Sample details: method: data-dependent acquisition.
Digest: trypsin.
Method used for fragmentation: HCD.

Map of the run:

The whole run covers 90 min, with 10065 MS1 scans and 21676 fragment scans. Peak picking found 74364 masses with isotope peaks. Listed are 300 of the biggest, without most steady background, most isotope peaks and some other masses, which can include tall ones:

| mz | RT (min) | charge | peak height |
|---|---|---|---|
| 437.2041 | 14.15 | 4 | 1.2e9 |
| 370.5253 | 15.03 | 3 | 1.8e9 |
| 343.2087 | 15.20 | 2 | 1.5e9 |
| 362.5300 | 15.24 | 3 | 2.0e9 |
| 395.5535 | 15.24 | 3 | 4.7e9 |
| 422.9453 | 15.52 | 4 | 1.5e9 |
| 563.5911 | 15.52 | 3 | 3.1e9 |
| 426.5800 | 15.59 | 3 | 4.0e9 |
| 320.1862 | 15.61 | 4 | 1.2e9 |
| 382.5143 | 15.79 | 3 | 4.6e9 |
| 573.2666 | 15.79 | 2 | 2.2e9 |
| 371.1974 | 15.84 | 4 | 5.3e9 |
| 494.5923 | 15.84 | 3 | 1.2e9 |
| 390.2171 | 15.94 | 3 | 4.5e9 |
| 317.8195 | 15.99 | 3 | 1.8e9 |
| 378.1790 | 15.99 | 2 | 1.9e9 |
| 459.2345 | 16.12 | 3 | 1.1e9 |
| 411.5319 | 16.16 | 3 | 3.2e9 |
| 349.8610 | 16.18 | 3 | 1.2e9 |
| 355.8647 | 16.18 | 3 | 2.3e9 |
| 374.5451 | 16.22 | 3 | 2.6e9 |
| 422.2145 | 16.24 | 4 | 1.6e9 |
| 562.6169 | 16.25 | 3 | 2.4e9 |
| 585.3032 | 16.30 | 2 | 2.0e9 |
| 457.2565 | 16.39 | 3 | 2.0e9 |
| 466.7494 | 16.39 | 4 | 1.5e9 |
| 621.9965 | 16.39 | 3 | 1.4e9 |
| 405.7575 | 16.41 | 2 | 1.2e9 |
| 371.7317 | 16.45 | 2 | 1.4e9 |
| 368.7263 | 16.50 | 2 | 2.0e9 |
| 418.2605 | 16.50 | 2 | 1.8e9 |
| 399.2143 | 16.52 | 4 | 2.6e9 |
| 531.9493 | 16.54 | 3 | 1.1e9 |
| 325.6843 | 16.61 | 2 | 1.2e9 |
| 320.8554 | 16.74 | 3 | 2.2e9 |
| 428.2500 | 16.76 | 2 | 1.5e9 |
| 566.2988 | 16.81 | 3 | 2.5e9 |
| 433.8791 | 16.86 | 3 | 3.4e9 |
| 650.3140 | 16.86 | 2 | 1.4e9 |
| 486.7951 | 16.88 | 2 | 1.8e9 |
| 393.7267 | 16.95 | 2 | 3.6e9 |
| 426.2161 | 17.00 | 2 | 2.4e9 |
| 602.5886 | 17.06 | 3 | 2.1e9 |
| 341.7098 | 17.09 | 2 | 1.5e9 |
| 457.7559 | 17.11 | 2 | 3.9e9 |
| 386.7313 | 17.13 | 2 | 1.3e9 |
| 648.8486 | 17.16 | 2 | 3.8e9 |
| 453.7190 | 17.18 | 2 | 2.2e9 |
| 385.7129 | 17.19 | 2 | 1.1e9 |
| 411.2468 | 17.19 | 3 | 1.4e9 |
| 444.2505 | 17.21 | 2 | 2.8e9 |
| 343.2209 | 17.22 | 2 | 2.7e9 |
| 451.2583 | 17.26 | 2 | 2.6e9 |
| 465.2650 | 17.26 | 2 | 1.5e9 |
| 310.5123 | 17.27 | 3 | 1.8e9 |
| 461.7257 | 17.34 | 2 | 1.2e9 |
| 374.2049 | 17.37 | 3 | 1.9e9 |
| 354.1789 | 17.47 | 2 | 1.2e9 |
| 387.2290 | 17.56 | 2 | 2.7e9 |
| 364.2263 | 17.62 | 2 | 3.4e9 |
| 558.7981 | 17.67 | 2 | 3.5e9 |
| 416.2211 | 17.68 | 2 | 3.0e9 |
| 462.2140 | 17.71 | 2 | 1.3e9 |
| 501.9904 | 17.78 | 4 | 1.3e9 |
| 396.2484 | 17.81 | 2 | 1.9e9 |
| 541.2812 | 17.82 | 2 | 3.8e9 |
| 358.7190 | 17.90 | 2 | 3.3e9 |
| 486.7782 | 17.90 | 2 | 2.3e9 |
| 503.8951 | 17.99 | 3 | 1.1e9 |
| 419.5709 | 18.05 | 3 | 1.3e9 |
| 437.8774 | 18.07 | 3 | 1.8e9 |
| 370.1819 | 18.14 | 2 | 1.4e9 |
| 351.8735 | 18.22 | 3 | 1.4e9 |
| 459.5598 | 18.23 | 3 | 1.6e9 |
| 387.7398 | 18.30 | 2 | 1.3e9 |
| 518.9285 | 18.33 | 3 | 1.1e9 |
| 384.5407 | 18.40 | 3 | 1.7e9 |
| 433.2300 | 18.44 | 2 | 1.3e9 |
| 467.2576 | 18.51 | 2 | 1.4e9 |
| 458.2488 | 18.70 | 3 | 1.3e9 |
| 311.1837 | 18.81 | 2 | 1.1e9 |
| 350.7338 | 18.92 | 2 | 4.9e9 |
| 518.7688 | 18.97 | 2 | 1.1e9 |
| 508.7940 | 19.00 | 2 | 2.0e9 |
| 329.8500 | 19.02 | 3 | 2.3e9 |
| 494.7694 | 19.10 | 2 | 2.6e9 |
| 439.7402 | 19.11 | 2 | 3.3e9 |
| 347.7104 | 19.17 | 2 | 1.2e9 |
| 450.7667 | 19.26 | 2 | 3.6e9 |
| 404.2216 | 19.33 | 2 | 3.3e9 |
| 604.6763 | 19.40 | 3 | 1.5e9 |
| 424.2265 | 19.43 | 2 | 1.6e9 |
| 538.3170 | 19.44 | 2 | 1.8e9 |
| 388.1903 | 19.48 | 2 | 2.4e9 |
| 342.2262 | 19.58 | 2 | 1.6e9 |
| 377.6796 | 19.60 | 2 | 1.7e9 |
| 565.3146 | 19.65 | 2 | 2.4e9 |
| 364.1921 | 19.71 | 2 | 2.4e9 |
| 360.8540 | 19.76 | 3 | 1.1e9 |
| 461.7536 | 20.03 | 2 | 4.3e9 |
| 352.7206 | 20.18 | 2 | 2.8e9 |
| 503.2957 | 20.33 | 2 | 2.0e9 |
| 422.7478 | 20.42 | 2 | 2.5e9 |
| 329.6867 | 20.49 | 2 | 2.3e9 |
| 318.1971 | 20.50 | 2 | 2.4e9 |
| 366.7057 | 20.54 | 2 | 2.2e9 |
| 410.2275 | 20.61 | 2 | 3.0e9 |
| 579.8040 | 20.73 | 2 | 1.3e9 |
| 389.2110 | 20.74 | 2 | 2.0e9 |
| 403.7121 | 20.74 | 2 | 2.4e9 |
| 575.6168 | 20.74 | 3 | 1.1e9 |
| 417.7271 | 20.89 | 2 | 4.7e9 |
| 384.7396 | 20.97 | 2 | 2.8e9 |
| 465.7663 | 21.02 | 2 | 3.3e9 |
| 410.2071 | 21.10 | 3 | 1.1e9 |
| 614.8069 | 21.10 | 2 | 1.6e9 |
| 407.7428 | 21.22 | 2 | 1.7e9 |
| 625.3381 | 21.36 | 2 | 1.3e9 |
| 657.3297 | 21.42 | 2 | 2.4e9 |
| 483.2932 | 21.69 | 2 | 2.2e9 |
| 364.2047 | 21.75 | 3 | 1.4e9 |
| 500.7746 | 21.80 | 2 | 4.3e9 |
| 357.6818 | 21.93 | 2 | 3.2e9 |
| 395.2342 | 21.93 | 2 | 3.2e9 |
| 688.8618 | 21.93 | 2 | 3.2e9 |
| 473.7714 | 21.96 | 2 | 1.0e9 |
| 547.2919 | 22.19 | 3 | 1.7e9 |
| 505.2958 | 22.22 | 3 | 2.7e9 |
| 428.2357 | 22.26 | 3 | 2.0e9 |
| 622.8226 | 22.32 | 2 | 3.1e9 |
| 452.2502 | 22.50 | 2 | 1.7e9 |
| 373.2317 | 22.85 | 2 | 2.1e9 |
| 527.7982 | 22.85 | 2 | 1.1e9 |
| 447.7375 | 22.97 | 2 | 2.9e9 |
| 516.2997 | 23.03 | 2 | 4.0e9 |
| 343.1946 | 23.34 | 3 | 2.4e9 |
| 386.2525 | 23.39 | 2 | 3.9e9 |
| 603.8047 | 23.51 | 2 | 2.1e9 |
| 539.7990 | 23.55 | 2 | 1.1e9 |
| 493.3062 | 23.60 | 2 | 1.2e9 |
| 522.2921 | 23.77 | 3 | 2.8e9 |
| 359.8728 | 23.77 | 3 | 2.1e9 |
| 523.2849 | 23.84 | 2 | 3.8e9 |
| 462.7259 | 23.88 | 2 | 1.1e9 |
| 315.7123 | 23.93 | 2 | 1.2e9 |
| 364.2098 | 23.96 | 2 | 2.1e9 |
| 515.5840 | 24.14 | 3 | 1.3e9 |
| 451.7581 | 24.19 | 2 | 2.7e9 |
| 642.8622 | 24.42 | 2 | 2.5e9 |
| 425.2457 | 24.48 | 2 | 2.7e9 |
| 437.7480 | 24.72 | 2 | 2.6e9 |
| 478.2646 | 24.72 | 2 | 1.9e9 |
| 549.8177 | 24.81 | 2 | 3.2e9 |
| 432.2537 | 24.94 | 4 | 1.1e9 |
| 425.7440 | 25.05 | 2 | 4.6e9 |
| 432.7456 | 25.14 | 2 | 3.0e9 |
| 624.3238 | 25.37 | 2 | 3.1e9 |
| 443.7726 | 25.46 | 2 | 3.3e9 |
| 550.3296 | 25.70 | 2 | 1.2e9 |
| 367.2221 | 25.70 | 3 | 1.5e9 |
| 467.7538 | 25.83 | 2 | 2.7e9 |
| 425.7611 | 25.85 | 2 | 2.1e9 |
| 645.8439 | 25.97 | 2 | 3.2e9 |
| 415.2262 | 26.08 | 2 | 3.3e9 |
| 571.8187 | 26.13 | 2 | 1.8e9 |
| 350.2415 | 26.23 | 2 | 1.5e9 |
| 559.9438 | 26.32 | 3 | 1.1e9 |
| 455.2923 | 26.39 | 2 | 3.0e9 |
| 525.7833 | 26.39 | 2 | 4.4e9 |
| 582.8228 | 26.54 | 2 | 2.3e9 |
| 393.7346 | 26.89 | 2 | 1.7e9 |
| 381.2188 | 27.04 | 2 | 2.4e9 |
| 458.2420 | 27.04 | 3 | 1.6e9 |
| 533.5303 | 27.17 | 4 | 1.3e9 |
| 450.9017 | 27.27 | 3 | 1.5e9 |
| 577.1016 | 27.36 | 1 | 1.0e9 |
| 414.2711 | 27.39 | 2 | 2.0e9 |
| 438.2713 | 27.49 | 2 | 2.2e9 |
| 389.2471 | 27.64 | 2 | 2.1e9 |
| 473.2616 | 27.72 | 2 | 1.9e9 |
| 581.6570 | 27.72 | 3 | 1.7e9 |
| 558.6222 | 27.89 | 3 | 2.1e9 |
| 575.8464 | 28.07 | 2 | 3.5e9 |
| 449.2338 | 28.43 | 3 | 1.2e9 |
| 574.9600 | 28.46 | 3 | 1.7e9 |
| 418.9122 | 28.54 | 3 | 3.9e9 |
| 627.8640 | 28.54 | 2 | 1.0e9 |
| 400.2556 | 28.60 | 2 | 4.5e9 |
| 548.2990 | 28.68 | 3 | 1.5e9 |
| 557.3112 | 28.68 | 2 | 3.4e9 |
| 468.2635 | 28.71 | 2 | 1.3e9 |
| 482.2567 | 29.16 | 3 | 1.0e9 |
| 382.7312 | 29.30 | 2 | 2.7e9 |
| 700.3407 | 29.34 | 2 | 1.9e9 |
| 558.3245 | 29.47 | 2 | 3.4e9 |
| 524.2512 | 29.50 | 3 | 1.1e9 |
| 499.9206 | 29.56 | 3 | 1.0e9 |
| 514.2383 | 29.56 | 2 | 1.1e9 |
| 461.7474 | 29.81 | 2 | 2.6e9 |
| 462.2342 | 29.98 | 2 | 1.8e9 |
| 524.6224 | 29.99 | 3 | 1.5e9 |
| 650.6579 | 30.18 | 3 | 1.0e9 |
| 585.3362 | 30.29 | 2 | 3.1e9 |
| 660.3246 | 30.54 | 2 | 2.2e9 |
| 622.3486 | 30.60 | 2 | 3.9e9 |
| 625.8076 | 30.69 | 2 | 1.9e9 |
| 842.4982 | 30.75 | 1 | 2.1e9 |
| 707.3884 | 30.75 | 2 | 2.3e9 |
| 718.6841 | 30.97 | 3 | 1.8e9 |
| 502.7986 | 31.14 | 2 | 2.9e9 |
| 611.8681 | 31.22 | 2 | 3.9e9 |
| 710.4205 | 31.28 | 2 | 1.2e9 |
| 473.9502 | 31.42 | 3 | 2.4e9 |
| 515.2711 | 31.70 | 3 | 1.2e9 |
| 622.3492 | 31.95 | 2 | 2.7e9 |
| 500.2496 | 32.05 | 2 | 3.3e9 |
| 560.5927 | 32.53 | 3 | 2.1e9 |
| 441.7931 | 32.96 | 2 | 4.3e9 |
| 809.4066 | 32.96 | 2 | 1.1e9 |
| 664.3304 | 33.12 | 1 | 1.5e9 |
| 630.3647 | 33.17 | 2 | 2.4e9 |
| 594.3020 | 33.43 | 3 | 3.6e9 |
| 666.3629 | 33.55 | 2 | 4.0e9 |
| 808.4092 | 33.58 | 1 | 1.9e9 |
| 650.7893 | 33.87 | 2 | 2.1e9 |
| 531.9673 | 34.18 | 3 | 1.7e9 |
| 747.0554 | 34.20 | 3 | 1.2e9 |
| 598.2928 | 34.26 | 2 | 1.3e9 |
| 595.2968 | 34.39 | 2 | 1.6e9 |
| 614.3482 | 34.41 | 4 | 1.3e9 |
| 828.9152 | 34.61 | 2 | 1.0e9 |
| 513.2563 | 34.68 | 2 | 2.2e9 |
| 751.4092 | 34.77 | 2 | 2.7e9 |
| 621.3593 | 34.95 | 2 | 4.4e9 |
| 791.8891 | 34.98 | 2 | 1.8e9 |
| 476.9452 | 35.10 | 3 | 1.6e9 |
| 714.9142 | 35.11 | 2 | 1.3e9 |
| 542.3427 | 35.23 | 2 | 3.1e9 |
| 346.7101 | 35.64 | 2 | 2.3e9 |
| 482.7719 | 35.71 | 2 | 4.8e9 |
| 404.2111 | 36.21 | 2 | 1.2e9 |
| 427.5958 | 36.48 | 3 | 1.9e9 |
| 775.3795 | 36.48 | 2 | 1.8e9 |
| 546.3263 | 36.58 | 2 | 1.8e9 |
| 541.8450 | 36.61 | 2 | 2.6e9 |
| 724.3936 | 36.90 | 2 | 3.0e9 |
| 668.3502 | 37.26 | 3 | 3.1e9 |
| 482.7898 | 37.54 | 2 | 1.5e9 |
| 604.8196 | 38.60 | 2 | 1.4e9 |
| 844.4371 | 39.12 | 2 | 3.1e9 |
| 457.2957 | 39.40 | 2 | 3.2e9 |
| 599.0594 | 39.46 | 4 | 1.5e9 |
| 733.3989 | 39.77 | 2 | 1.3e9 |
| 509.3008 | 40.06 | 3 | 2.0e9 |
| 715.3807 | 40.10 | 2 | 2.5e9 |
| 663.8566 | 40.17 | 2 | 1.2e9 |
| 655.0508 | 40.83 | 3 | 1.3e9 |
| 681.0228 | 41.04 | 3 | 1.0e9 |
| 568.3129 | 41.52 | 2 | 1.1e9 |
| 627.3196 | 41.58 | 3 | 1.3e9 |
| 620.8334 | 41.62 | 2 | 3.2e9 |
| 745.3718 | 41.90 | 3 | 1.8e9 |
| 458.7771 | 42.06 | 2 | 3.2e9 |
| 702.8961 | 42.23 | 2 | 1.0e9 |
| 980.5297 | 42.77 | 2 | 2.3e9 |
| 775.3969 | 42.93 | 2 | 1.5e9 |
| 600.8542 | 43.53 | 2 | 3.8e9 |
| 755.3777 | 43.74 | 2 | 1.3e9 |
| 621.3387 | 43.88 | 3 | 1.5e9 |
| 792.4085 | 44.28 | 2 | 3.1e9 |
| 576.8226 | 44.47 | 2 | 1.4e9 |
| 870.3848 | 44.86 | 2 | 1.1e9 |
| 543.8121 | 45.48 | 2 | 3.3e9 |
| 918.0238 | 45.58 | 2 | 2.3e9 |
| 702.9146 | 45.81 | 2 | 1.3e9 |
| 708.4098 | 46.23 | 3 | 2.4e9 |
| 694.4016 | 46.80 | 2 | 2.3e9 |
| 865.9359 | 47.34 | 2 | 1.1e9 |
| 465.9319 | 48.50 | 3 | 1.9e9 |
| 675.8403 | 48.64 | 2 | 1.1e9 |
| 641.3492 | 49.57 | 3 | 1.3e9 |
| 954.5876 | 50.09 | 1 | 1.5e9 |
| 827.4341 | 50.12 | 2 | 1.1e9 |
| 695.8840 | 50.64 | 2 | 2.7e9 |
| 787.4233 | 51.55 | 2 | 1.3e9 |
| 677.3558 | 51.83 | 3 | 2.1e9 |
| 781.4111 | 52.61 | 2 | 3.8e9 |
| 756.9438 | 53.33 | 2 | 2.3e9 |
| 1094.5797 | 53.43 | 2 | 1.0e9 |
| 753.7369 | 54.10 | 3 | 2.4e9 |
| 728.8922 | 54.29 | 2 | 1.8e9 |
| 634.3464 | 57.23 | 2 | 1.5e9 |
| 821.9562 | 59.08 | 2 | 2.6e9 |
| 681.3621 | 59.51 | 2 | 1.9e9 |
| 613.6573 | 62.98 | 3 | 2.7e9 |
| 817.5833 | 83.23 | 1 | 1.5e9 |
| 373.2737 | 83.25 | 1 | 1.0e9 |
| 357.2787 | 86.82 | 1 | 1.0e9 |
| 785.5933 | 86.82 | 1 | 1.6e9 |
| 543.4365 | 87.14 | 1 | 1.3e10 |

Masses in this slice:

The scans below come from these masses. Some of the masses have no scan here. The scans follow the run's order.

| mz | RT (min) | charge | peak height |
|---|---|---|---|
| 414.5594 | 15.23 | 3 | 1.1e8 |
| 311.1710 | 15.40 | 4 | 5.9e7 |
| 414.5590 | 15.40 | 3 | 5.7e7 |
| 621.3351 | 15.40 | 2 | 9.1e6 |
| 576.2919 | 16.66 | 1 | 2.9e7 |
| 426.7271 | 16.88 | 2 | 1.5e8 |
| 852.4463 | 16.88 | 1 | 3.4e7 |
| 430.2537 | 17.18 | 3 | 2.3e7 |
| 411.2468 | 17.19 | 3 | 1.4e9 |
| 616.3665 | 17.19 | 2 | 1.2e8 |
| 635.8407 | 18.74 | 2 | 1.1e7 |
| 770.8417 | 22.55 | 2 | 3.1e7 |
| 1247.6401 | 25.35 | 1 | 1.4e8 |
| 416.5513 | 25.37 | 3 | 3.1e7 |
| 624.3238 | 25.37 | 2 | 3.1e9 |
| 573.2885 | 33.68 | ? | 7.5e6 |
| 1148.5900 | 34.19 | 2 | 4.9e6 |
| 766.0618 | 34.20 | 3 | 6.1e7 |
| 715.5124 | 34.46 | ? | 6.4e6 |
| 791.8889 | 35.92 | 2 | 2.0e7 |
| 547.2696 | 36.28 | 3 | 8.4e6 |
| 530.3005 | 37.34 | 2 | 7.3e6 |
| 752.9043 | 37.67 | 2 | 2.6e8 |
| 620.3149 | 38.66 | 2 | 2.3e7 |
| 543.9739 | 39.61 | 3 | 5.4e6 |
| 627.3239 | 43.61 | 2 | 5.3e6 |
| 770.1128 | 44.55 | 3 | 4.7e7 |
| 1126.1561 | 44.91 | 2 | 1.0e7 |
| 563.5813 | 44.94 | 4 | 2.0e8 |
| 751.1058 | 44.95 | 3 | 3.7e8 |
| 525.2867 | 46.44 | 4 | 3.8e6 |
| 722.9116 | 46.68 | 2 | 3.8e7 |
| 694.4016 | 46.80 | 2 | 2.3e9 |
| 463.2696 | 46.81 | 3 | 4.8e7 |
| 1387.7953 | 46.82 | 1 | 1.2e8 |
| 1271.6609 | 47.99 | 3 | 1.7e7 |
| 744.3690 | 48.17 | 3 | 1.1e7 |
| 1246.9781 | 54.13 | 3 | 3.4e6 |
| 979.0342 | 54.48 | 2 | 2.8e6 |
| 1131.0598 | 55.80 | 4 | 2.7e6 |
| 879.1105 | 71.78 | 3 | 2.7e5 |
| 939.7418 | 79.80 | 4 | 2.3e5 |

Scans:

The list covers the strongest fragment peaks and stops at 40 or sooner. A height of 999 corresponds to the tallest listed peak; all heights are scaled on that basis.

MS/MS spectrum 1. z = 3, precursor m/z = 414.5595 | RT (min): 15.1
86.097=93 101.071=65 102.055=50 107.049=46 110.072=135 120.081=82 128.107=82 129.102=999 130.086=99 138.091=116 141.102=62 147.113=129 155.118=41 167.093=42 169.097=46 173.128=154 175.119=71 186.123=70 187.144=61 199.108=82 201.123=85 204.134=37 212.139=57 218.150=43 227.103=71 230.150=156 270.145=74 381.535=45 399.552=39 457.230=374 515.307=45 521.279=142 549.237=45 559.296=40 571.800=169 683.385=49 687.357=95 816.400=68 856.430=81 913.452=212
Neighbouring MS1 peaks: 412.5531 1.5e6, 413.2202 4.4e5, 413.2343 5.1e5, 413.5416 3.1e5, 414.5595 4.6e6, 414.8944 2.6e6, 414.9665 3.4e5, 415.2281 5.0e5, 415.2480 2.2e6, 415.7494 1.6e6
Candidates: not identified

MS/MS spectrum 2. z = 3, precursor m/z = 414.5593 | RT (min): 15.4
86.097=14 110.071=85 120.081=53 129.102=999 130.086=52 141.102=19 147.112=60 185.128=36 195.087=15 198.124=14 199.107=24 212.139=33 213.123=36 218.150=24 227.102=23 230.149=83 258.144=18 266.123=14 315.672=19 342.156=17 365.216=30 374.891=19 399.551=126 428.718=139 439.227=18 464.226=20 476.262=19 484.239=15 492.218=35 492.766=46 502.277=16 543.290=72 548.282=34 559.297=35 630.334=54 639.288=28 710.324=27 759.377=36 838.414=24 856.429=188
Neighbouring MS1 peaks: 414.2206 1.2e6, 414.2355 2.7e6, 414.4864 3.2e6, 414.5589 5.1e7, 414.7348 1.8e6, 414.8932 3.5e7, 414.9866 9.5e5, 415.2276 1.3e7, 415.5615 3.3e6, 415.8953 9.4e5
Candidates:
1. (cam)-VTKPEAGHFAK, 85%
Labelled peaks:
immonium H	110.071
immonium F	120.081
a1	129.102
y1-NH3	130.086
y1	147.112
int GH	195.087
int PE-CO	199.107
y2	218.150
int PE	227.102
a2	230.149
b2	258.144
int AGH	266.123
y6++	315.672
int GHF	342.156
y3	365.216
y8++	428.718
b8++	439.227
int PEAGH	492.218
y9++	492.766
y4	502.277
y10++	543.290
b10++	548.282
y5	559.297
y6	630.334
int PEAGHF	639.288
y7	759.377
y8-H2O	838.414
y8	856.429

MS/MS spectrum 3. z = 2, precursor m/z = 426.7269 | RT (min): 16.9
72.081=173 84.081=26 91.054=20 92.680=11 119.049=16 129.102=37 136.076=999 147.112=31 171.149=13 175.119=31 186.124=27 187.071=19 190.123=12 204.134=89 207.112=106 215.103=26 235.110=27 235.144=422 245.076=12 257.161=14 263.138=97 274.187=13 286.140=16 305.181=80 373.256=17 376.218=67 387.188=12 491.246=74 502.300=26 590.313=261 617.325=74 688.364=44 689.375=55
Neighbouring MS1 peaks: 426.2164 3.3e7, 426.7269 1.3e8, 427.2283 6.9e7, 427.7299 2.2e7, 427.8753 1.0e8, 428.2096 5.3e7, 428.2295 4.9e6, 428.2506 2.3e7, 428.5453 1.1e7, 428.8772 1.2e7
Candidates:
1. YVVDATGK, 99%
Labelled peaks:
immonium V	72.081
immonium K-NH3	84.081
y1-H2O	129.102
immonium Y	136.076
y1	147.112
y2-H2O	186.124
int DA	187.071
y2	204.134
int VD	215.103
a2	235.144
b2	263.138
int VDA	286.140
y3	305.181
y4	376.218
int VDAT	387.188
y5	491.246
y6	590.313
y7	689.375

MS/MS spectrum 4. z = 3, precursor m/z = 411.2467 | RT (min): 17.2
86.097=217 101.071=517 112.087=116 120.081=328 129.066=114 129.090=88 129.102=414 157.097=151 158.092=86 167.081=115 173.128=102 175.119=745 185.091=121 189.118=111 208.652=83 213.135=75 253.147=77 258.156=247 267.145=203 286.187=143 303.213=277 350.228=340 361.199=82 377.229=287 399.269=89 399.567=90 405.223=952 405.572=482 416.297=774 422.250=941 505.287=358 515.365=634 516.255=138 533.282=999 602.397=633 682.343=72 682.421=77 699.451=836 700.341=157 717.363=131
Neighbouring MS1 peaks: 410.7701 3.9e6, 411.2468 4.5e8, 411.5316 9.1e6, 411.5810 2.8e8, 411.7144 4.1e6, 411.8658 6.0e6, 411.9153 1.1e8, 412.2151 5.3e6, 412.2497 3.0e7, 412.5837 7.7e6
Candidates:
1. RTFQPSVLKR, 99%
Labelled peaks:
immonium L/I	86.097
immonium Q	101.071
immonium R-NH3	112.087
immonium F	120.081
int PS-CO	157.097
y1-NH3	158.092
int PS-H2O	167.081
y1	175.119
int PS	185.091
y3++	208.652
b2	258.156
b4++	267.145
y2-NH3	286.187
y2	303.213
y6++	350.228
a3	377.229
y3-NH3	399.269
b3	405.223
precursor-NH3+++	405.572
y3	416.297
a4	505.287
y4	515.365
b4-NH3	516.255
b4	533.282
y5	602.397
y6-NH3	682.421
y6	699.451
b6-NH3	700.341
b6	717.363

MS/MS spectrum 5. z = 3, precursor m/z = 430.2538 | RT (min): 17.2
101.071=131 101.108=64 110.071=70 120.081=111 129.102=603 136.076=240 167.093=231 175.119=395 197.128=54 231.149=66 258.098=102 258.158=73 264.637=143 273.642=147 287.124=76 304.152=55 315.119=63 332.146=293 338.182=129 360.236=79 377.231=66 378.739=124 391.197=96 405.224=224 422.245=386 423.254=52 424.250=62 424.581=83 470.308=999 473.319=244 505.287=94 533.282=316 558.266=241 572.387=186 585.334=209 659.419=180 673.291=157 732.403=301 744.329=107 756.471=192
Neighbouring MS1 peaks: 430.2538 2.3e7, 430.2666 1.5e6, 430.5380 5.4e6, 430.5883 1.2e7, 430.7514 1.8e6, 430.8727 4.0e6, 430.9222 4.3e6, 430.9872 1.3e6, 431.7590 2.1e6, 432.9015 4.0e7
Compared with scan 4, the neutral mass is about 57.02 Da heavier. Recurring here: that scan's b2, b3, b4 and y1. Shifted by that mass: scan 4's y2 to 360.236, y3 to 473.319, y4 to 572.387, y5 to 659.419, y6 to 756.471.
Candidates:
1. RTFQPSVLK(cam)R, 90%
Labelled peaks:
immonium Q	101.071
immonium F	120.081
y1	175.119
b2	258.158
y2	360.236
a3	377.231
y6++	378.739
b3	405.224
precursor-H2O+++	424.250
precursor-NH3+++	424.581
y3	473.319
a4	505.287
b4	533.282
y4	572.387
y5	659.419
y6	756.471

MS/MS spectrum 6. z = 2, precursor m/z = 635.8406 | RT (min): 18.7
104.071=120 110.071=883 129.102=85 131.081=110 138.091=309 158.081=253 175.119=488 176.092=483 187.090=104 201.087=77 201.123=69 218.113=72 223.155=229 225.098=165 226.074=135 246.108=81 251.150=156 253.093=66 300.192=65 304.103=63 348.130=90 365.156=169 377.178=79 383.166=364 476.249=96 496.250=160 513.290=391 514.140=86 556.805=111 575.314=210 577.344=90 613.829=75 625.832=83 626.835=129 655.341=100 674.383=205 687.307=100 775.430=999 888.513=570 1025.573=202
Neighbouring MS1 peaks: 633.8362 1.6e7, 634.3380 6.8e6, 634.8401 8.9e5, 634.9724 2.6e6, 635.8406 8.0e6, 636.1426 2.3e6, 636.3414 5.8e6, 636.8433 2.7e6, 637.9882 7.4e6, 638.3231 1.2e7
Candidates:
1. (cam)-TSHITVVVSDR, 85%
Labelled peaks:
immonium H	110.071
a1	131.081
y1	175.119
int TV	201.123
a2	218.113
int HI-CO	223.155
int SH	225.098
b2	246.108
int HI	251.150
int TVV	300.192
b3-H2O	365.156
y3	377.178
b3	383.166
y4	476.249
b4	496.250
y9++	513.290
y10++	556.805
y5	575.314
precursor-H2O++	626.835
y6	674.383
y7	775.430
y8	888.513
y9	1025.573

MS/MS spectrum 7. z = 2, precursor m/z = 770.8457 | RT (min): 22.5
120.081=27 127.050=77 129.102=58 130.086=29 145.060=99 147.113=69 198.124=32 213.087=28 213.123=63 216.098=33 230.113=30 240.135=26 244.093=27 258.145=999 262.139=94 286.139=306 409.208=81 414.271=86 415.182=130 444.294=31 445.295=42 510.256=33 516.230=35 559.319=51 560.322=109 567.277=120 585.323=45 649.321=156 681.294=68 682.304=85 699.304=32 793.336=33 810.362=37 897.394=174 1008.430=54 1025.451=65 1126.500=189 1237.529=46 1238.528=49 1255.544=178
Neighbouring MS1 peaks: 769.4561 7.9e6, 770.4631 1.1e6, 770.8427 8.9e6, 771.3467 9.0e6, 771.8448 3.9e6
Candidates:
1. (cam)-DLETQSQDGTFDK, 50%
2. D(cam)LETQSQDGTFDK, 20%
Labelled peaks (first sequence):
immonium F	120.081
y1-H2O	129.102
y1-NH3	130.086
a1	145.060
y1	147.113
int QS	216.098
int TQ	230.113
int QD	244.093
a2	258.145
y2	262.139
b2	286.139
y3	409.208
b3	415.182
y4	510.256
b4	516.230
y5	567.277
y6	682.304
y7-NH3	793.336
y7	810.362
y8	897.394
y9-NH3	1008.430
y9	1025.451
y10	1126.500
y11-H2O	1237.529
y11-H2O 13C	1238.528
y11	1255.544

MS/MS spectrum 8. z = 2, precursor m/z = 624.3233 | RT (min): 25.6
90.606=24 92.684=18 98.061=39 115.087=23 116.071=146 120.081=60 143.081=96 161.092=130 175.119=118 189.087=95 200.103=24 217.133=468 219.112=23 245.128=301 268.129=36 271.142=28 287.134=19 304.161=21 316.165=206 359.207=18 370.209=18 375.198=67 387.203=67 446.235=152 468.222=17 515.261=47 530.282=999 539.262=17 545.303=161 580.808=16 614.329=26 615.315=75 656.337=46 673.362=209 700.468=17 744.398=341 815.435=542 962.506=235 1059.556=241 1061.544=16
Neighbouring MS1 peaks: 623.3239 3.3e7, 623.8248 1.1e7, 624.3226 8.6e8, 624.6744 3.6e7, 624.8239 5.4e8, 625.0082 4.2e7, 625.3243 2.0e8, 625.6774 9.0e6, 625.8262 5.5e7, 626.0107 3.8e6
Candidates:
1. STPFAAQVAAER, 99%
Labelled peaks:
int AA-CO	115.087
immonium F	120.081
int AA	143.081
a2	161.092
y1	175.119
b2	189.087
int AQ	200.103
int PF-CO	217.133
int FA	219.112
int PF	245.128
b3-H2O	268.129
int AAQ	271.142
y2-NH3	287.134
y2	304.161
int PFA	316.165
int AAQV	370.209
y3	375.198
int PFAA	387.203
y4	446.235
int PFAAQ	515.261
y10++	530.282
y5	545.303
y11++	580.808
int PFAAQV	614.329
precursor-H2O++	615.315
y6-NH3	656.337
y6	673.362
y7	744.398
y8	815.435
y9	962.506
y10	1059.556

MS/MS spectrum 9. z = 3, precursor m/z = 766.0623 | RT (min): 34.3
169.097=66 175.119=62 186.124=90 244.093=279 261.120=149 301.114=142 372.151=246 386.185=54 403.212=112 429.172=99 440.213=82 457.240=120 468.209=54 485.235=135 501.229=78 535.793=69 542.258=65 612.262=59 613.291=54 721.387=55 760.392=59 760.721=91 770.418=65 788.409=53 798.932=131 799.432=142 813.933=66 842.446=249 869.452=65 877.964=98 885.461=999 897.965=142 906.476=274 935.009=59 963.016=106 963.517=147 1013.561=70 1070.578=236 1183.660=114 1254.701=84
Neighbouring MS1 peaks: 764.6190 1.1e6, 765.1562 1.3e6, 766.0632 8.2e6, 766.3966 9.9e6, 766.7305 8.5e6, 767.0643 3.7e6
Candidates:
1. AGDQIQSGVDAAIK(cam)PGNTLPMR, 90%
Labelled peaks:
y1	175.119
b3	244.093
int GDQ	301.114
b4	372.151
y3-NH3	386.185
y3	403.212
a5	457.240
b5-NH3	468.209
b5	485.235
y9++	535.793
b6	613.291
precursor-NH3+++	760.392
precursor-NH3+++ 13C	760.721
y14++	770.418
y7	788.409
y15++	798.932
y15++ 13C	799.432
y16++	842.446
y8	885.461
y17-NH3++	897.965
y17++	906.476
y18++	963.016
y18++ 13C	963.517
y9	1070.578
y10	1183.660
y11	1254.701

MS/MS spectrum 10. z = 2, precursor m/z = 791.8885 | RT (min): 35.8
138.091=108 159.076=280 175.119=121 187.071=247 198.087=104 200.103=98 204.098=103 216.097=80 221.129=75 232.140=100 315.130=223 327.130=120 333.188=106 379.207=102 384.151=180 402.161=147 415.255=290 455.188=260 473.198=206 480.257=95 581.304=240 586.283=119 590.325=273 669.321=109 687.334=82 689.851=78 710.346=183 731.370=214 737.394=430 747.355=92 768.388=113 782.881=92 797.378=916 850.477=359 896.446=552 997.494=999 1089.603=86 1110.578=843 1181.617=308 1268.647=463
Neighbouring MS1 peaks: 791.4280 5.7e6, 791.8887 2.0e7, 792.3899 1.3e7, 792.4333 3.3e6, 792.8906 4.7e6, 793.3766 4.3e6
Candidates:
1. DAQSALTVSETTFGR, 99%
Labelled peaks:
a2	159.076
y1	175.119
b2	187.071
int QS-H2O	198.087
int AQ	200.103
int QS	216.097
y2	232.140
b3	315.130
y3	379.207
b4-H2O	384.151
b4	402.161
b5-H2O	455.188
b5	473.198
y4	480.257
y5	581.304
b6	586.283
b7-H2O	669.321
b7	687.334
y13-H2O++	689.851
y6	710.346
b8-H2O	768.388
precursor-H2O++	782.881
y7	797.378
y8	896.446
y9	997.494
y10	1110.578
y11	1181.617
y12	1268.647

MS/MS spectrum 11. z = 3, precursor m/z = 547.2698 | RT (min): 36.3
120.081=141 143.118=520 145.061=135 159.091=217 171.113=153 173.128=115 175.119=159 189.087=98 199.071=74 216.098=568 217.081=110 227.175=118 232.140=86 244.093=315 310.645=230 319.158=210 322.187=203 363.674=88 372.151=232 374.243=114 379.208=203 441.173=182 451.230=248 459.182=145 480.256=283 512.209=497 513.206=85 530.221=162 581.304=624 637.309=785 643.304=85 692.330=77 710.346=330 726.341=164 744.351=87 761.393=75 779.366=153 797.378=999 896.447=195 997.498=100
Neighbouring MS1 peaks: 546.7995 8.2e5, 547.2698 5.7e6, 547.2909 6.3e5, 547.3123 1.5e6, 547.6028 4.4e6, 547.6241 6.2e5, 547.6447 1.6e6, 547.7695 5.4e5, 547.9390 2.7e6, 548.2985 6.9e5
Relative to scan 10, this peptide measures about 57.03 Da heavier. The peaks in common include that scan's y2, y3, y4, y5, y6, y7, y8 and y9. Shifted by that mass: that scan's b2 to 244.093, b3 to 372.151, b4 to 459.182, b5 to 530.221, b6 to 643.304.
Candidates:
1. (cam)-DAQSALTVSETTFGR, 65%
2. D(cam)AQSALTVSETTFGR, 5%
Labelled peaks (first sequence):
immonium F	120.081
a1	145.061
y1	175.119
int SE-CO	189.087
int SE-H2O	199.071
a2	216.098
int SE	217.081
y2	232.140
b2	244.093
b3	372.151
y3	379.208
b4-H2O	441.173
b4	459.182
y4	480.256
b5-H2O	512.209
b5	530.221
y5	581.304
b6	643.304
y6-H2O	692.330
y6	710.346
b7-H2O	726.341
b7	744.351
y7-H2O	779.366
y7	797.378
y8	896.447
y9	997.498

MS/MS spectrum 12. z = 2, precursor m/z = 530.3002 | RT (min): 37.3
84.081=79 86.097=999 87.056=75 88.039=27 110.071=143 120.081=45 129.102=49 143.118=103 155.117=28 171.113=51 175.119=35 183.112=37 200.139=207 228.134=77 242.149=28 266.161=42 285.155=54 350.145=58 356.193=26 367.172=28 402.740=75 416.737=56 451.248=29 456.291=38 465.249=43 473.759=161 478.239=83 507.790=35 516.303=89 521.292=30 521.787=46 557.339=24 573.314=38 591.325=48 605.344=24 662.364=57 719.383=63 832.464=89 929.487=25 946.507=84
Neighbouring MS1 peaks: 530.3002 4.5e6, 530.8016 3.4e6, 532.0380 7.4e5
Candidates: not identified

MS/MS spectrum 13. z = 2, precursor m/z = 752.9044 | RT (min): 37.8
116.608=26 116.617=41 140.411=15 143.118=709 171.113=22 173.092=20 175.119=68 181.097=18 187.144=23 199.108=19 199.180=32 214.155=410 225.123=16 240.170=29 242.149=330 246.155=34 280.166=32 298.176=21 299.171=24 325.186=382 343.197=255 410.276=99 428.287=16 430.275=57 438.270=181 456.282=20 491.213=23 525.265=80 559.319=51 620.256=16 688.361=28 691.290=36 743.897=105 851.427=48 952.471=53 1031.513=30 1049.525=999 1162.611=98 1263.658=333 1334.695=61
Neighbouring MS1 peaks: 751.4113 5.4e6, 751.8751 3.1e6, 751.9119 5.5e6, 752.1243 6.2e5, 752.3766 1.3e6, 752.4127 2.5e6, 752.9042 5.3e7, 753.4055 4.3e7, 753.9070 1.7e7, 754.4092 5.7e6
Candidates:
1. (cam)-LATLPTYEEAIAR, 85%
Labelled peaks:
a1	143.118
b1	171.113
int AT	173.092
y1	175.119
int PT-H2O	181.097
int PT	199.108
a2	214.155
b2	242.149
y2	246.155
b3-H2O	325.186
b3	343.197
a4	428.287
y4	430.275
b4-H2O	438.270
b4	456.282
int PTYE	491.213
y9++	525.265
y5	559.319
int PTYEE	620.256
y6	688.361
int PTYEEA	691.290
precursor-H2O++	743.897
y7	851.427
y8	952.471
y9-H2O	1031.513
y9	1049.525
y10	1162.611
y11	1263.658
y12	1334.695

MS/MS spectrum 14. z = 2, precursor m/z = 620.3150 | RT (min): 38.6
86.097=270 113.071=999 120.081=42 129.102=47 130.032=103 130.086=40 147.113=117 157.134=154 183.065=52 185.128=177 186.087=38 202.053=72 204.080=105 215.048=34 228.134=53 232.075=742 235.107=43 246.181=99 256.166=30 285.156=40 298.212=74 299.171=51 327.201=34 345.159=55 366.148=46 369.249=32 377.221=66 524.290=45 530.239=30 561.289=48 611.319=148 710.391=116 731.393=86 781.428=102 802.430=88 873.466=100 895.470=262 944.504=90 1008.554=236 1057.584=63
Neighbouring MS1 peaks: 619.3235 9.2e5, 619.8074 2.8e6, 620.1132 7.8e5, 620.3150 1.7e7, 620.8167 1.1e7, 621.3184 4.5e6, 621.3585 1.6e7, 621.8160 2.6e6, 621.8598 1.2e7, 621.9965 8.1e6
Candidates:
1. (carb)-GMINAVSFMVK, 75%
Labelled peaks:
immonium L/I	86.097
immonium F	120.081
y1-H2O	129.102
y1-NH3	130.086
y1	147.113
int NA	186.087
a2	204.080
int IN	228.134
b2	232.075
int SF	235.107
y2	246.181
int NAV	285.156
int INA	299.171
b3	345.159
int SFM	366.148
y3	377.221
y4	524.290
b5	530.239
y5	611.319
y6	710.391
y7	781.428
y8	895.470
y9	1008.554

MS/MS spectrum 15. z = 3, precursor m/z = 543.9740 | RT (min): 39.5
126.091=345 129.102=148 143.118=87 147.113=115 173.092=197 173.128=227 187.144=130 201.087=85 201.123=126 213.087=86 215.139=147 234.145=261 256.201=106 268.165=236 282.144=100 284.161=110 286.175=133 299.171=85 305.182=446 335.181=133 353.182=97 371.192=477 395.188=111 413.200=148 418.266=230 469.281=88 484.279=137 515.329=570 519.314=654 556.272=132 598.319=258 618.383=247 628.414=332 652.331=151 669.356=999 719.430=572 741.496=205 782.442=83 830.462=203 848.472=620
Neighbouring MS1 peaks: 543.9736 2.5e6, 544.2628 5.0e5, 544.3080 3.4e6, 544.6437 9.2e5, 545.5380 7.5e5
Candidates:
1. AEK(ac)INALETVTIASK, 90%
Labelled peaks:
immonium K(ac)-NH3	126.091
y1-H2O	129.102
immonium K(ac)	143.118
y1	147.113
a2	173.092
int TI-CO	187.144
b2	201.087
y4-NH3++	201.123
int TI	215.139
y2	234.145
int TIA-H2O	268.165
int TIA	286.175
int INA	299.171
y3	305.182
b6++	335.181
b3-H2O	353.182
b3	371.192
y4	418.266
b4	484.279
y5	519.314
b5	598.319
y6	618.383
b6-NH3	652.331
b6	669.356
y7	719.430
b7	782.442
y8-H2O	830.462
y8	848.472

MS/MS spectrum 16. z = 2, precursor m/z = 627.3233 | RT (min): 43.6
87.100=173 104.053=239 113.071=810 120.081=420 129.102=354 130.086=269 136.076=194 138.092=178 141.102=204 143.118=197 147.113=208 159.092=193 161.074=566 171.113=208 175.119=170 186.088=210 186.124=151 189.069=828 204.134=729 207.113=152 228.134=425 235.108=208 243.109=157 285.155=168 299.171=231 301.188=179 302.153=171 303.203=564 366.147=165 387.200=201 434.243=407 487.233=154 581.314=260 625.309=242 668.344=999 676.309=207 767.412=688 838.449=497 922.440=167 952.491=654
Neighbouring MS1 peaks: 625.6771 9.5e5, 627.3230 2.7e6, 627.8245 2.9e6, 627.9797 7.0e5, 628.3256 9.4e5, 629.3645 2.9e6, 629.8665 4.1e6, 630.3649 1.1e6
Candidates:
1. GMINAVSFM(cam)VK, 35%
2. GMINAVSFMVK(cam), 15%
Labelled peaks (first sequence):
immonium M	104.053
immonium F	120.081
y1-H2O	129.102
y1-NH3	130.086
int AV-CO	143.118
y1	147.113
a2	161.074
int AV	171.113
int NA	186.088
b2	189.069
int SF-CO	207.113
int IN	228.134
int SF	235.108
int NAV	285.155
int INA	299.171
b3	302.153
y3	434.243
b5	487.233
y4	581.314
y5	668.344
y6	767.412
y7	838.449
y8	952.491

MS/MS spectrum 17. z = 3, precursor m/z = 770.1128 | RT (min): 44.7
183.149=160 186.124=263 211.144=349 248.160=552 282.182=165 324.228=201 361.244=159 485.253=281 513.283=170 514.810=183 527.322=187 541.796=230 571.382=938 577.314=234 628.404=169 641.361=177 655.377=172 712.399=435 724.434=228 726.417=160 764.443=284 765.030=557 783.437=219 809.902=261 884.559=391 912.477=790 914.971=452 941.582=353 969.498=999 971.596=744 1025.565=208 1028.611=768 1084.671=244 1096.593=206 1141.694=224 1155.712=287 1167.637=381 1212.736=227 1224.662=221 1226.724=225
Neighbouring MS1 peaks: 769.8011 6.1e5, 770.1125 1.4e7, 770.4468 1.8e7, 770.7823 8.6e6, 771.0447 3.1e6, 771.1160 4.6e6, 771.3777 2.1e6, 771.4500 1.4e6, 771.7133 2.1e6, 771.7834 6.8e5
Candidates:
1. (cam)-KLLDNAAADLAAISGQKPLITK, 40%
2. K(cam)LLDNAAADLAAISGQKPLITK, 30%
Labelled peaks (first sequence):
int PL-CO	183.149
b1	186.124
int PL	211.144
y2	248.160
b2-NH3	282.182
int PLI	324.228
y3	361.244
b9++	485.253
b4	527.322
b10++	541.796
y5	571.382
b11++	577.314
b5	641.361
b6	712.399
precursor-NH3+++	764.443
b7	783.437
y8	884.559
b9	969.498
y9	971.596
y10	1084.671
y11	1155.712
b12	1224.662

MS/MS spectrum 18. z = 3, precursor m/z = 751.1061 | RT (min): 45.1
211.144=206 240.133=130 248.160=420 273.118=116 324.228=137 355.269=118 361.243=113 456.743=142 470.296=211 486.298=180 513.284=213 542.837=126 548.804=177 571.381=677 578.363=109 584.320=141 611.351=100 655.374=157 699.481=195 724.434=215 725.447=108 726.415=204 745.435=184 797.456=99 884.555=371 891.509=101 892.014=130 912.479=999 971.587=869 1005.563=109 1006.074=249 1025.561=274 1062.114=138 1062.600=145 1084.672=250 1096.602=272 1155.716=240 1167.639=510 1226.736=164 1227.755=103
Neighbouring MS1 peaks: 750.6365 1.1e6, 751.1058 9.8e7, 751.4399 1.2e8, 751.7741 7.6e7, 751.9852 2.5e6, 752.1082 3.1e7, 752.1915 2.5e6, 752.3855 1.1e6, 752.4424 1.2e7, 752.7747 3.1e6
Candidates:
1. KLLDNAAADLAAISGQKPLITK, 99%
Labelled peaks:
int PL	211.144
y2	248.160
int SGQ	273.118
int PLI	324.228
b3	355.269
y3	361.243
b9++	456.743
b4	470.296
y9++	486.298
b10++	513.284
y10++	542.837
b11++	548.804
y5	571.381
y11++	578.363
b12++	584.320
b6	655.374
y6	699.481
b7	726.415
precursor-NH3+++	745.435
b8	797.456
y8	884.555
y18++	891.509
y18++ 13C	892.014
b9	912.479
y9	971.587
y20++	1005.563
b10	1025.561
y21++	1062.114
y10	1084.672
b11	1096.602
y11	1155.716
b12	1167.639
y12	1226.736

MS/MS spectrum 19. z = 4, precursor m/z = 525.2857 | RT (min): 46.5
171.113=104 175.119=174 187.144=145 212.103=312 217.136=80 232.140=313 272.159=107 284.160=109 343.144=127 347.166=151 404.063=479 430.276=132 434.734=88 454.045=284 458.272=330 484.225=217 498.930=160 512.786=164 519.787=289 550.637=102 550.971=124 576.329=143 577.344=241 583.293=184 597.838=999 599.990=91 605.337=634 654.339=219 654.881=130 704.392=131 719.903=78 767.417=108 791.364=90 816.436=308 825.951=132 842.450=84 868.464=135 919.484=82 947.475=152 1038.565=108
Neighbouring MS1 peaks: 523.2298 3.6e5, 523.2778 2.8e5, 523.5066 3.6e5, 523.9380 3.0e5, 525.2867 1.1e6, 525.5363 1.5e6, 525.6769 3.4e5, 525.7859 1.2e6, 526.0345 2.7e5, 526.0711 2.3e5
Candidates:
1. RSTIFPNMIGLTIAVHN(deam)GR, 99%
Labelled peaks:
int IG	171.113
y1	175.119
int PN	212.103
y2	232.140
int GLT	272.159
int PNM	343.144
y3	347.166
a4	430.276
y8++	434.734
b4	458.272
y4	484.225
y10++	519.787
y11++	576.329
a5	577.344
y5	583.293
b5	605.337
y7	767.417
b7	816.436
y8	868.464
y17-NH3++	919.484
b8	947.475
y10	1038.565

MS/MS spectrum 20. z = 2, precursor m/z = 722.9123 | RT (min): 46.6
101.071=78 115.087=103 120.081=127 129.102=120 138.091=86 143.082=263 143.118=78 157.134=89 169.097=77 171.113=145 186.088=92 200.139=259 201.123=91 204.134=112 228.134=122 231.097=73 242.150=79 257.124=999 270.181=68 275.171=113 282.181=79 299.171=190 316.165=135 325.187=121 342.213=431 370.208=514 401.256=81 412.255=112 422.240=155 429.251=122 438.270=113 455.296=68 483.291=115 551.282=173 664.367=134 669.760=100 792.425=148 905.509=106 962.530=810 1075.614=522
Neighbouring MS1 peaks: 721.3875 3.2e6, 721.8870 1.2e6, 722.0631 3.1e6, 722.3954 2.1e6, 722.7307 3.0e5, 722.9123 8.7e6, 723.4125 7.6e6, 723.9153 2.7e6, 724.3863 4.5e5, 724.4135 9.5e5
Candidates: unidentified

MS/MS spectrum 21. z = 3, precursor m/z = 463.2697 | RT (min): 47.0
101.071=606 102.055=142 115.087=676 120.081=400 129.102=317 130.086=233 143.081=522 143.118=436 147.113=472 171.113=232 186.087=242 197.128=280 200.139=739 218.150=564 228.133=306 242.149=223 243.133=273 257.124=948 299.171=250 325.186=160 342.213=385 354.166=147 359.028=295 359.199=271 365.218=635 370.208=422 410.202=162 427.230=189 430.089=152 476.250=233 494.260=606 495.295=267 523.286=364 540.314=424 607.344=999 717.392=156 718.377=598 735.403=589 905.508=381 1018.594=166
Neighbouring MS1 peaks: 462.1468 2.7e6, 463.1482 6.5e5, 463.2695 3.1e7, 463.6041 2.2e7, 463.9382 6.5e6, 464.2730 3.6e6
Candidates:
1. AANIIGIQIEFAK, 99%
Labelled peaks:
immonium Q	101.071
immonium E	102.055
a2	115.087
immonium F	120.081
y1-H2O	129.102
y1-NH3	130.086
b2	143.081
int IG-CO	143.118
y1	147.113
int IG	171.113
int AN	186.087
y2-H2O	200.139
y2	218.150
int NI	228.133
int IQ	242.149
int IE	243.133
b3	257.124
int ANI	299.171
a4	342.213
y6-H2O++	359.199
y3	365.218
b4	370.208
y4-H2O	476.250
y4	494.260
b6-NH3	523.286
b6	540.314
y5	607.344
y6-H2O	717.392
y6-NH3	718.377
y6	735.403
y8	905.508
y9	1018.594

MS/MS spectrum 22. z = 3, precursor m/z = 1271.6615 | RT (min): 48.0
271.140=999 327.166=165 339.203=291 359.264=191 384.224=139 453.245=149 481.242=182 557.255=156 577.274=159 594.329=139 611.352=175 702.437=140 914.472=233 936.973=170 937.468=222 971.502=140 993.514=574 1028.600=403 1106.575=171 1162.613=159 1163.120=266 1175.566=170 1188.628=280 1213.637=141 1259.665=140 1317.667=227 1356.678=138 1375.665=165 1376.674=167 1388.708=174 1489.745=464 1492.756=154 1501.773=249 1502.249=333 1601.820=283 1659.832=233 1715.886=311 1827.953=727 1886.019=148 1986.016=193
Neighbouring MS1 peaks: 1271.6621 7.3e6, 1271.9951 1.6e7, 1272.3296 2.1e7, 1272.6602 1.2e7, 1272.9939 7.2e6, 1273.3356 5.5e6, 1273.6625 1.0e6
Candidates:
1. GNVINLSLGFSH(cam)PVDHQLPAGITAEC(cam)PTQTEIVLK, 15%
2. GNVINLSLGFSHPVDH(cam)QLPAGITAEC(cam)PTQTEIVLK, 15%
3. GNVINLSLGFSHPVD(cam)HQLPAGITAEC(cam)PTQTEIVLK, 5%
Labelled peaks (first sequence):
b3	271.140
int PTQ	327.166
int QLP	339.203
y3	359.264
b4	384.224
b5-NH3	481.242
int PTQTE	557.255
int PVDHQ	577.274
b6-NH3	594.329
b6	611.352
y6	702.437
y17++	914.472
b17++	936.973
b17++ 13C	937.468
b18++	993.514
y9	1028.600
b22++	1162.613
b22++ 13C	1163.120
y10	1188.628
y11	1317.667
y12	1388.708
y13	1489.745
y27-H2O++	1492.756
y27++	1501.773
y29++	1601.820
y17	1827.953
b18	1986.016

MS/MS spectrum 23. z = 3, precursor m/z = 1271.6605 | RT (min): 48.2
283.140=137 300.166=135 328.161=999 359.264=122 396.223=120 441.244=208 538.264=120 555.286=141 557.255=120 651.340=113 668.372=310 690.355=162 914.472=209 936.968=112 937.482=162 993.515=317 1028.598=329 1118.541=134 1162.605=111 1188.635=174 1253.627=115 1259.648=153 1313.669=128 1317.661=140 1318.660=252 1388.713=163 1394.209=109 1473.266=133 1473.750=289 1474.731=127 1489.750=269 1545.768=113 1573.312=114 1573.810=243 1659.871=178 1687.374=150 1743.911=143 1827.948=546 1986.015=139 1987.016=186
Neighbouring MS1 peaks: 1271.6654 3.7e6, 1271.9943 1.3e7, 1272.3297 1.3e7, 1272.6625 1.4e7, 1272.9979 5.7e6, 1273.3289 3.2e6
Candidates:
1. (cam)-GNVINLSLGFSHPVDHQLPAGITAEC(cam)PTQTEIVLK, 35%
Labelled peaks:
a3	300.166
b3	328.161
y3	359.264
b4	441.244
b5-NH3	538.264
b5	555.286
int PTQTE	557.255
b6-NH3	651.340
b6	668.372
int PVDHQL	690.355
y17++	914.472
b17++	936.968
b18++	993.515
y9	1028.598
b22++	1162.605
y10	1188.635
y11	1317.661
y24-H2O++	1318.660
y12	1388.713
y27++	1473.266
y13	1489.750
y29++	1573.312
y29++ 13C	1573.810
y15	1659.871
y17	1827.948
b18	1986.015
b18 13C	1987.016

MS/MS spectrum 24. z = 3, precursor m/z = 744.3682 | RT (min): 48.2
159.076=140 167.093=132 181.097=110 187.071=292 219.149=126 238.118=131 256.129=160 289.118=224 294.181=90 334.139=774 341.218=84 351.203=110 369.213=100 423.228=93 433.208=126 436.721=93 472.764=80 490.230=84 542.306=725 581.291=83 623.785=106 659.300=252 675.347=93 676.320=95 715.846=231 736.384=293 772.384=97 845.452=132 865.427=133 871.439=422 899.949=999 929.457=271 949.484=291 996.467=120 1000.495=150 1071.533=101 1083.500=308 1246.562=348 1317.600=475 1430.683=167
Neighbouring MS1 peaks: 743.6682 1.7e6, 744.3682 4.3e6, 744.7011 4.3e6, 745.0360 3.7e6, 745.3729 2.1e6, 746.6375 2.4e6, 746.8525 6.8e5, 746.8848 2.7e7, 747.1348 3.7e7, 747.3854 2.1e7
Candidates:
1. DAFVGPTLIAYSMEH(cam)PGAAAR, 75%
Labelled peaks:
a2	159.076
b2	187.071
int GPT-H2O	238.118
int GPT	256.129
b3	334.139
int GPTL	369.213
b4	433.208
b5	490.230
y6	542.306
y11++	623.785
y12++	659.300
y13++	715.846
y7	736.384
y14++	772.384
y8	865.427
y16++	871.439
y17++	899.949
y18++	949.484
y9	996.467
y10	1083.500
y11	1246.562
y12	1317.600
y13	1430.683

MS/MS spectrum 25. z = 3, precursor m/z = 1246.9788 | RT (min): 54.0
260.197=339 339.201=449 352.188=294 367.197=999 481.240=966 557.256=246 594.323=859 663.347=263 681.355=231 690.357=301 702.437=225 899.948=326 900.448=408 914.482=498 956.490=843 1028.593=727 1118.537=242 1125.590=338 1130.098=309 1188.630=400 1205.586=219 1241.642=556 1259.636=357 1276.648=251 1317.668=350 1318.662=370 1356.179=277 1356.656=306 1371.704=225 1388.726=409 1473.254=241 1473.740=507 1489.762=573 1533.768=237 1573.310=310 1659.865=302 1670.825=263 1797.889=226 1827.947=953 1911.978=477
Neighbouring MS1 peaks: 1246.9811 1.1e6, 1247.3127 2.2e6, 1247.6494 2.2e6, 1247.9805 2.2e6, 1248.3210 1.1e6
Candidates:
1. GN(-nh3)VINLSLGFSHPVDHQLPAGITAEC(cam)PTQTEIVLK, 65%
2. GNVIN(-nh3)LSLGFSHPVDHQLPAGITAEC(cam)PTQTEIVLK, 5%
Labelled peaks (first sequence):
y2	260.197
a4	339.201
b4	367.197
b5	481.240
int PTQTE	557.256
b6	594.323
b7-H2O	663.347
b7	681.355
int PVDHQL	690.357
y6	702.437
b17++	899.948
b17++ 13C	900.448
y17++	914.482
b18++	956.490
y9	1028.593
b22++	1125.590
y10	1188.630
b12-NH3	1205.586
y11	1317.668
y24-H2O++	1318.662
b26++	1356.179
y12-NH3	1371.704
y12	1388.726
y27++	1473.254
y13	1489.762
b15	1533.768
y29++	1573.310
y15	1659.865
b16	1670.825
y17	1827.947
b18	1911.978

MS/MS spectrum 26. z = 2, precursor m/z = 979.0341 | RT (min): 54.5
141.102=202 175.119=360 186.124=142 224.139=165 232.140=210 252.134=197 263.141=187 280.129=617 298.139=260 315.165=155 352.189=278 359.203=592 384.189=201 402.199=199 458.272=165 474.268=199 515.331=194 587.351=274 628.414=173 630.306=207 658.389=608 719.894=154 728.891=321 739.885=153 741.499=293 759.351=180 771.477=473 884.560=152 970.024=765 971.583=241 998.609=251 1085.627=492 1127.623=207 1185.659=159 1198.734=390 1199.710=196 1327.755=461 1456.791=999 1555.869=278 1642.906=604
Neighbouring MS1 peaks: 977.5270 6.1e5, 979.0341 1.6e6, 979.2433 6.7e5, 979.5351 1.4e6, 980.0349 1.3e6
Candidates:
1. (cam)-EKSVEELNTELLNLLR, 45%
2. EK(cam)SVEELNTELLNLLR, 20%
3. E(cam)KSVEELNTELLNLLR, 10%
Labelled peaks (first sequence):
y1	175.119
b2-NH3	298.139
b2	315.165
b3-H2O	384.189
b3	402.199
y4	515.331
y5	628.414
b5	630.306
y12-H2O++	719.894
y12++	728.891
y6	741.499
b6	759.351
precursor-H2O++	970.024
y8	971.583
y9	1085.627
y10	1198.734
y11	1327.755
y12	1456.791
y13	1555.869
y14	1642.906

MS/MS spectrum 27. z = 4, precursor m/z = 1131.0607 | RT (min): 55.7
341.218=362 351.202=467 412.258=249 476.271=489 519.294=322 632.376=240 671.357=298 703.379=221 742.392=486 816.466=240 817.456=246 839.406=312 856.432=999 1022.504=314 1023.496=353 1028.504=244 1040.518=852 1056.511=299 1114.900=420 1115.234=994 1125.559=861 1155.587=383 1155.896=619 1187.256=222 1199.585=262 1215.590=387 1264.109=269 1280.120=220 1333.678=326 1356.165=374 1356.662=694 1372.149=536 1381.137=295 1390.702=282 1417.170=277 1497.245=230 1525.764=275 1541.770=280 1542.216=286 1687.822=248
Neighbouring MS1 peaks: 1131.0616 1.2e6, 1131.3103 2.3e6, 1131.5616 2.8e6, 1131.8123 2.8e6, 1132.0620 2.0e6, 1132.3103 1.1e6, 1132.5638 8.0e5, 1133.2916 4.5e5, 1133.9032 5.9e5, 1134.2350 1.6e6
Candidates: no confident match

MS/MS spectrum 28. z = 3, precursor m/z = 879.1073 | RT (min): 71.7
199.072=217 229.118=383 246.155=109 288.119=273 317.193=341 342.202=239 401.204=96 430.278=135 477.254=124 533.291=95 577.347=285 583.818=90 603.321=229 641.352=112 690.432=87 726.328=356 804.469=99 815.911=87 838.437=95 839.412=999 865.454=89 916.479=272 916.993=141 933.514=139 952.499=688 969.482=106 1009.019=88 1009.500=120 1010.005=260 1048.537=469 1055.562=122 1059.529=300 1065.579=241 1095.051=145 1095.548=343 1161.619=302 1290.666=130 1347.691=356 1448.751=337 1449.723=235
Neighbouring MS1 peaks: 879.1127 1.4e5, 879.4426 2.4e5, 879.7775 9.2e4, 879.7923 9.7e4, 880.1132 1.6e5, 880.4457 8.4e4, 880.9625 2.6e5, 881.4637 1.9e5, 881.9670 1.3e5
Candidates:
1. EM(ox)ALEDVLIITN(deam)EVDENLFLAAR, 85%
2. EM(ox)ALEDVLIITNEVDENLFLAAR at M+1, 5%
Labelled peaks (first sequence):
y2	246.155
y3	317.193
y4	430.278
y5	577.347
y6	690.432
y7	804.469
y16++	916.479
y8	933.514
y9	1048.537

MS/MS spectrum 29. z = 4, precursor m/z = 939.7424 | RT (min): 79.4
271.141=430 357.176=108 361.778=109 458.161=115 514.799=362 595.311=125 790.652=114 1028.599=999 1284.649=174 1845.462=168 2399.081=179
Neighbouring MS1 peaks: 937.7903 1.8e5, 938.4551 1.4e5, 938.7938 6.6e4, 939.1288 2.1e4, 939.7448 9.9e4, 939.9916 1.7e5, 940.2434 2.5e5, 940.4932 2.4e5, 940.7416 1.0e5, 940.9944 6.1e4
Candidates:
1. GNVINLSLGFSHPVDHQLPAGITAEC(cam)PTQTEIVLK, 60%
Labelled peaks:
b3	271.141
y9++	514.799
y9	1028.599
b25++	1284.649

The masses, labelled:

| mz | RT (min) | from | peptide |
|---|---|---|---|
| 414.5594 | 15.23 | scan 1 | unknown |
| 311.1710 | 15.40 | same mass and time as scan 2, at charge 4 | (cam)-VTKPEAGHFAK |
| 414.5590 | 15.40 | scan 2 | (cam)-VTKPEAGHFAK |
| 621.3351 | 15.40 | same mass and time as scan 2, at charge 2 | (cam)-VTKPEAGHFAK |
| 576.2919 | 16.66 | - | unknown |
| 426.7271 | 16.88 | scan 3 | YVVDATGK |
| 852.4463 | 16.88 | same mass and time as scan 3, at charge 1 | YVVDATGK |
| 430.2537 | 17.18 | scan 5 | RTFQPSVLK(cam)R |
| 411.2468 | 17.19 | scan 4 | RTFQPSVLKR |
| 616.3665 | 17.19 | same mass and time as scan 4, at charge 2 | RTFQPSVLKR |
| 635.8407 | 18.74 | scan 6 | (cam)-TSHITVVVSDR |
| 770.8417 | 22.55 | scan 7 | (cam)-DLETQSQDGTFDK (uncertain) |
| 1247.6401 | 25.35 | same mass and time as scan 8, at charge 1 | STPFAAQVAAER |
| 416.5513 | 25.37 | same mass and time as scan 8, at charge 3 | STPFAAQVAAER |
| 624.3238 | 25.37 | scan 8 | STPFAAQVAAER |
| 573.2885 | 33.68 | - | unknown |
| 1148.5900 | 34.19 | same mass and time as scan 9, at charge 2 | AGDQIQSGVDAAIK(cam)PGNTLPMR |
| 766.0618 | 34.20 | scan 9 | AGDQIQSGVDAAIK(cam)PGNTLPMR |
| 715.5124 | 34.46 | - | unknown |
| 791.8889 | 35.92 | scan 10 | DAQSALTVSETTFGR |
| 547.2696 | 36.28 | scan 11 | (cam)-DAQSALTVSETTFGR (uncertain) |
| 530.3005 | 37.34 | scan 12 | unknown |
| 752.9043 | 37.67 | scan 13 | (cam)-LATLPTYEEAIAR |
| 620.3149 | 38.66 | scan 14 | (carb)-GMINAVSFMVK (uncertain) |
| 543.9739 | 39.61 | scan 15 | AEK(ac)INALETVTIASK |
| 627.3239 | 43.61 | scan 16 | GMINAVSFM(cam)VK (only a guess) |
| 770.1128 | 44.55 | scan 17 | (cam)-KLLDNAAADLAAISGQKPLITK (only a guess) |
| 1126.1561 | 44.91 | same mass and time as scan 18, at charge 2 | KLLDNAAADLAAISGQKPLITK |
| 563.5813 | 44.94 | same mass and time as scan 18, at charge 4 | KLLDNAAADLAAISGQKPLITK |
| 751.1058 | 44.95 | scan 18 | KLLDNAAADLAAISGQKPLITK |
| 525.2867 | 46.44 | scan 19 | RSTIFPNMIGLTIAVHN(deam)GR |
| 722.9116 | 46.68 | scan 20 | unknown |
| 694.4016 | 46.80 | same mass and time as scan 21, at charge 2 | AANIIGIQIEFAK |
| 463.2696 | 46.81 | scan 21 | AANIIGIQIEFAK |
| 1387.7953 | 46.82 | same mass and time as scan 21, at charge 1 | AANIIGIQIEFAK |
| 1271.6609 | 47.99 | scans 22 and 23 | (cam)-GNVINLSLGFSHPVDHQLPAGITAEC(cam)PTQTEIVLK (only a guess) |
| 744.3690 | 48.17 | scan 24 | DAFVGPTLIAYSMEH(cam)PGAAAR (uncertain) |
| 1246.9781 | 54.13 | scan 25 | GN(-nh3)VINLSLGFSHPVDHQLPAGITAEC(cam)PTQTEIVLK (uncertain) |
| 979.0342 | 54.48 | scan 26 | (cam)-EKSVEELNTELLNLLR (only a guess) |
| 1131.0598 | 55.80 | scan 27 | unknown |
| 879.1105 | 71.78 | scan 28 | EM(ox)ALEDVLIITN(deam)EVDENLFLAAR |
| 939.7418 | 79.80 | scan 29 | GNVINLSLGFSHPVDHQLPAGITAEC(cam)PTQTEIVLK (uncertain) |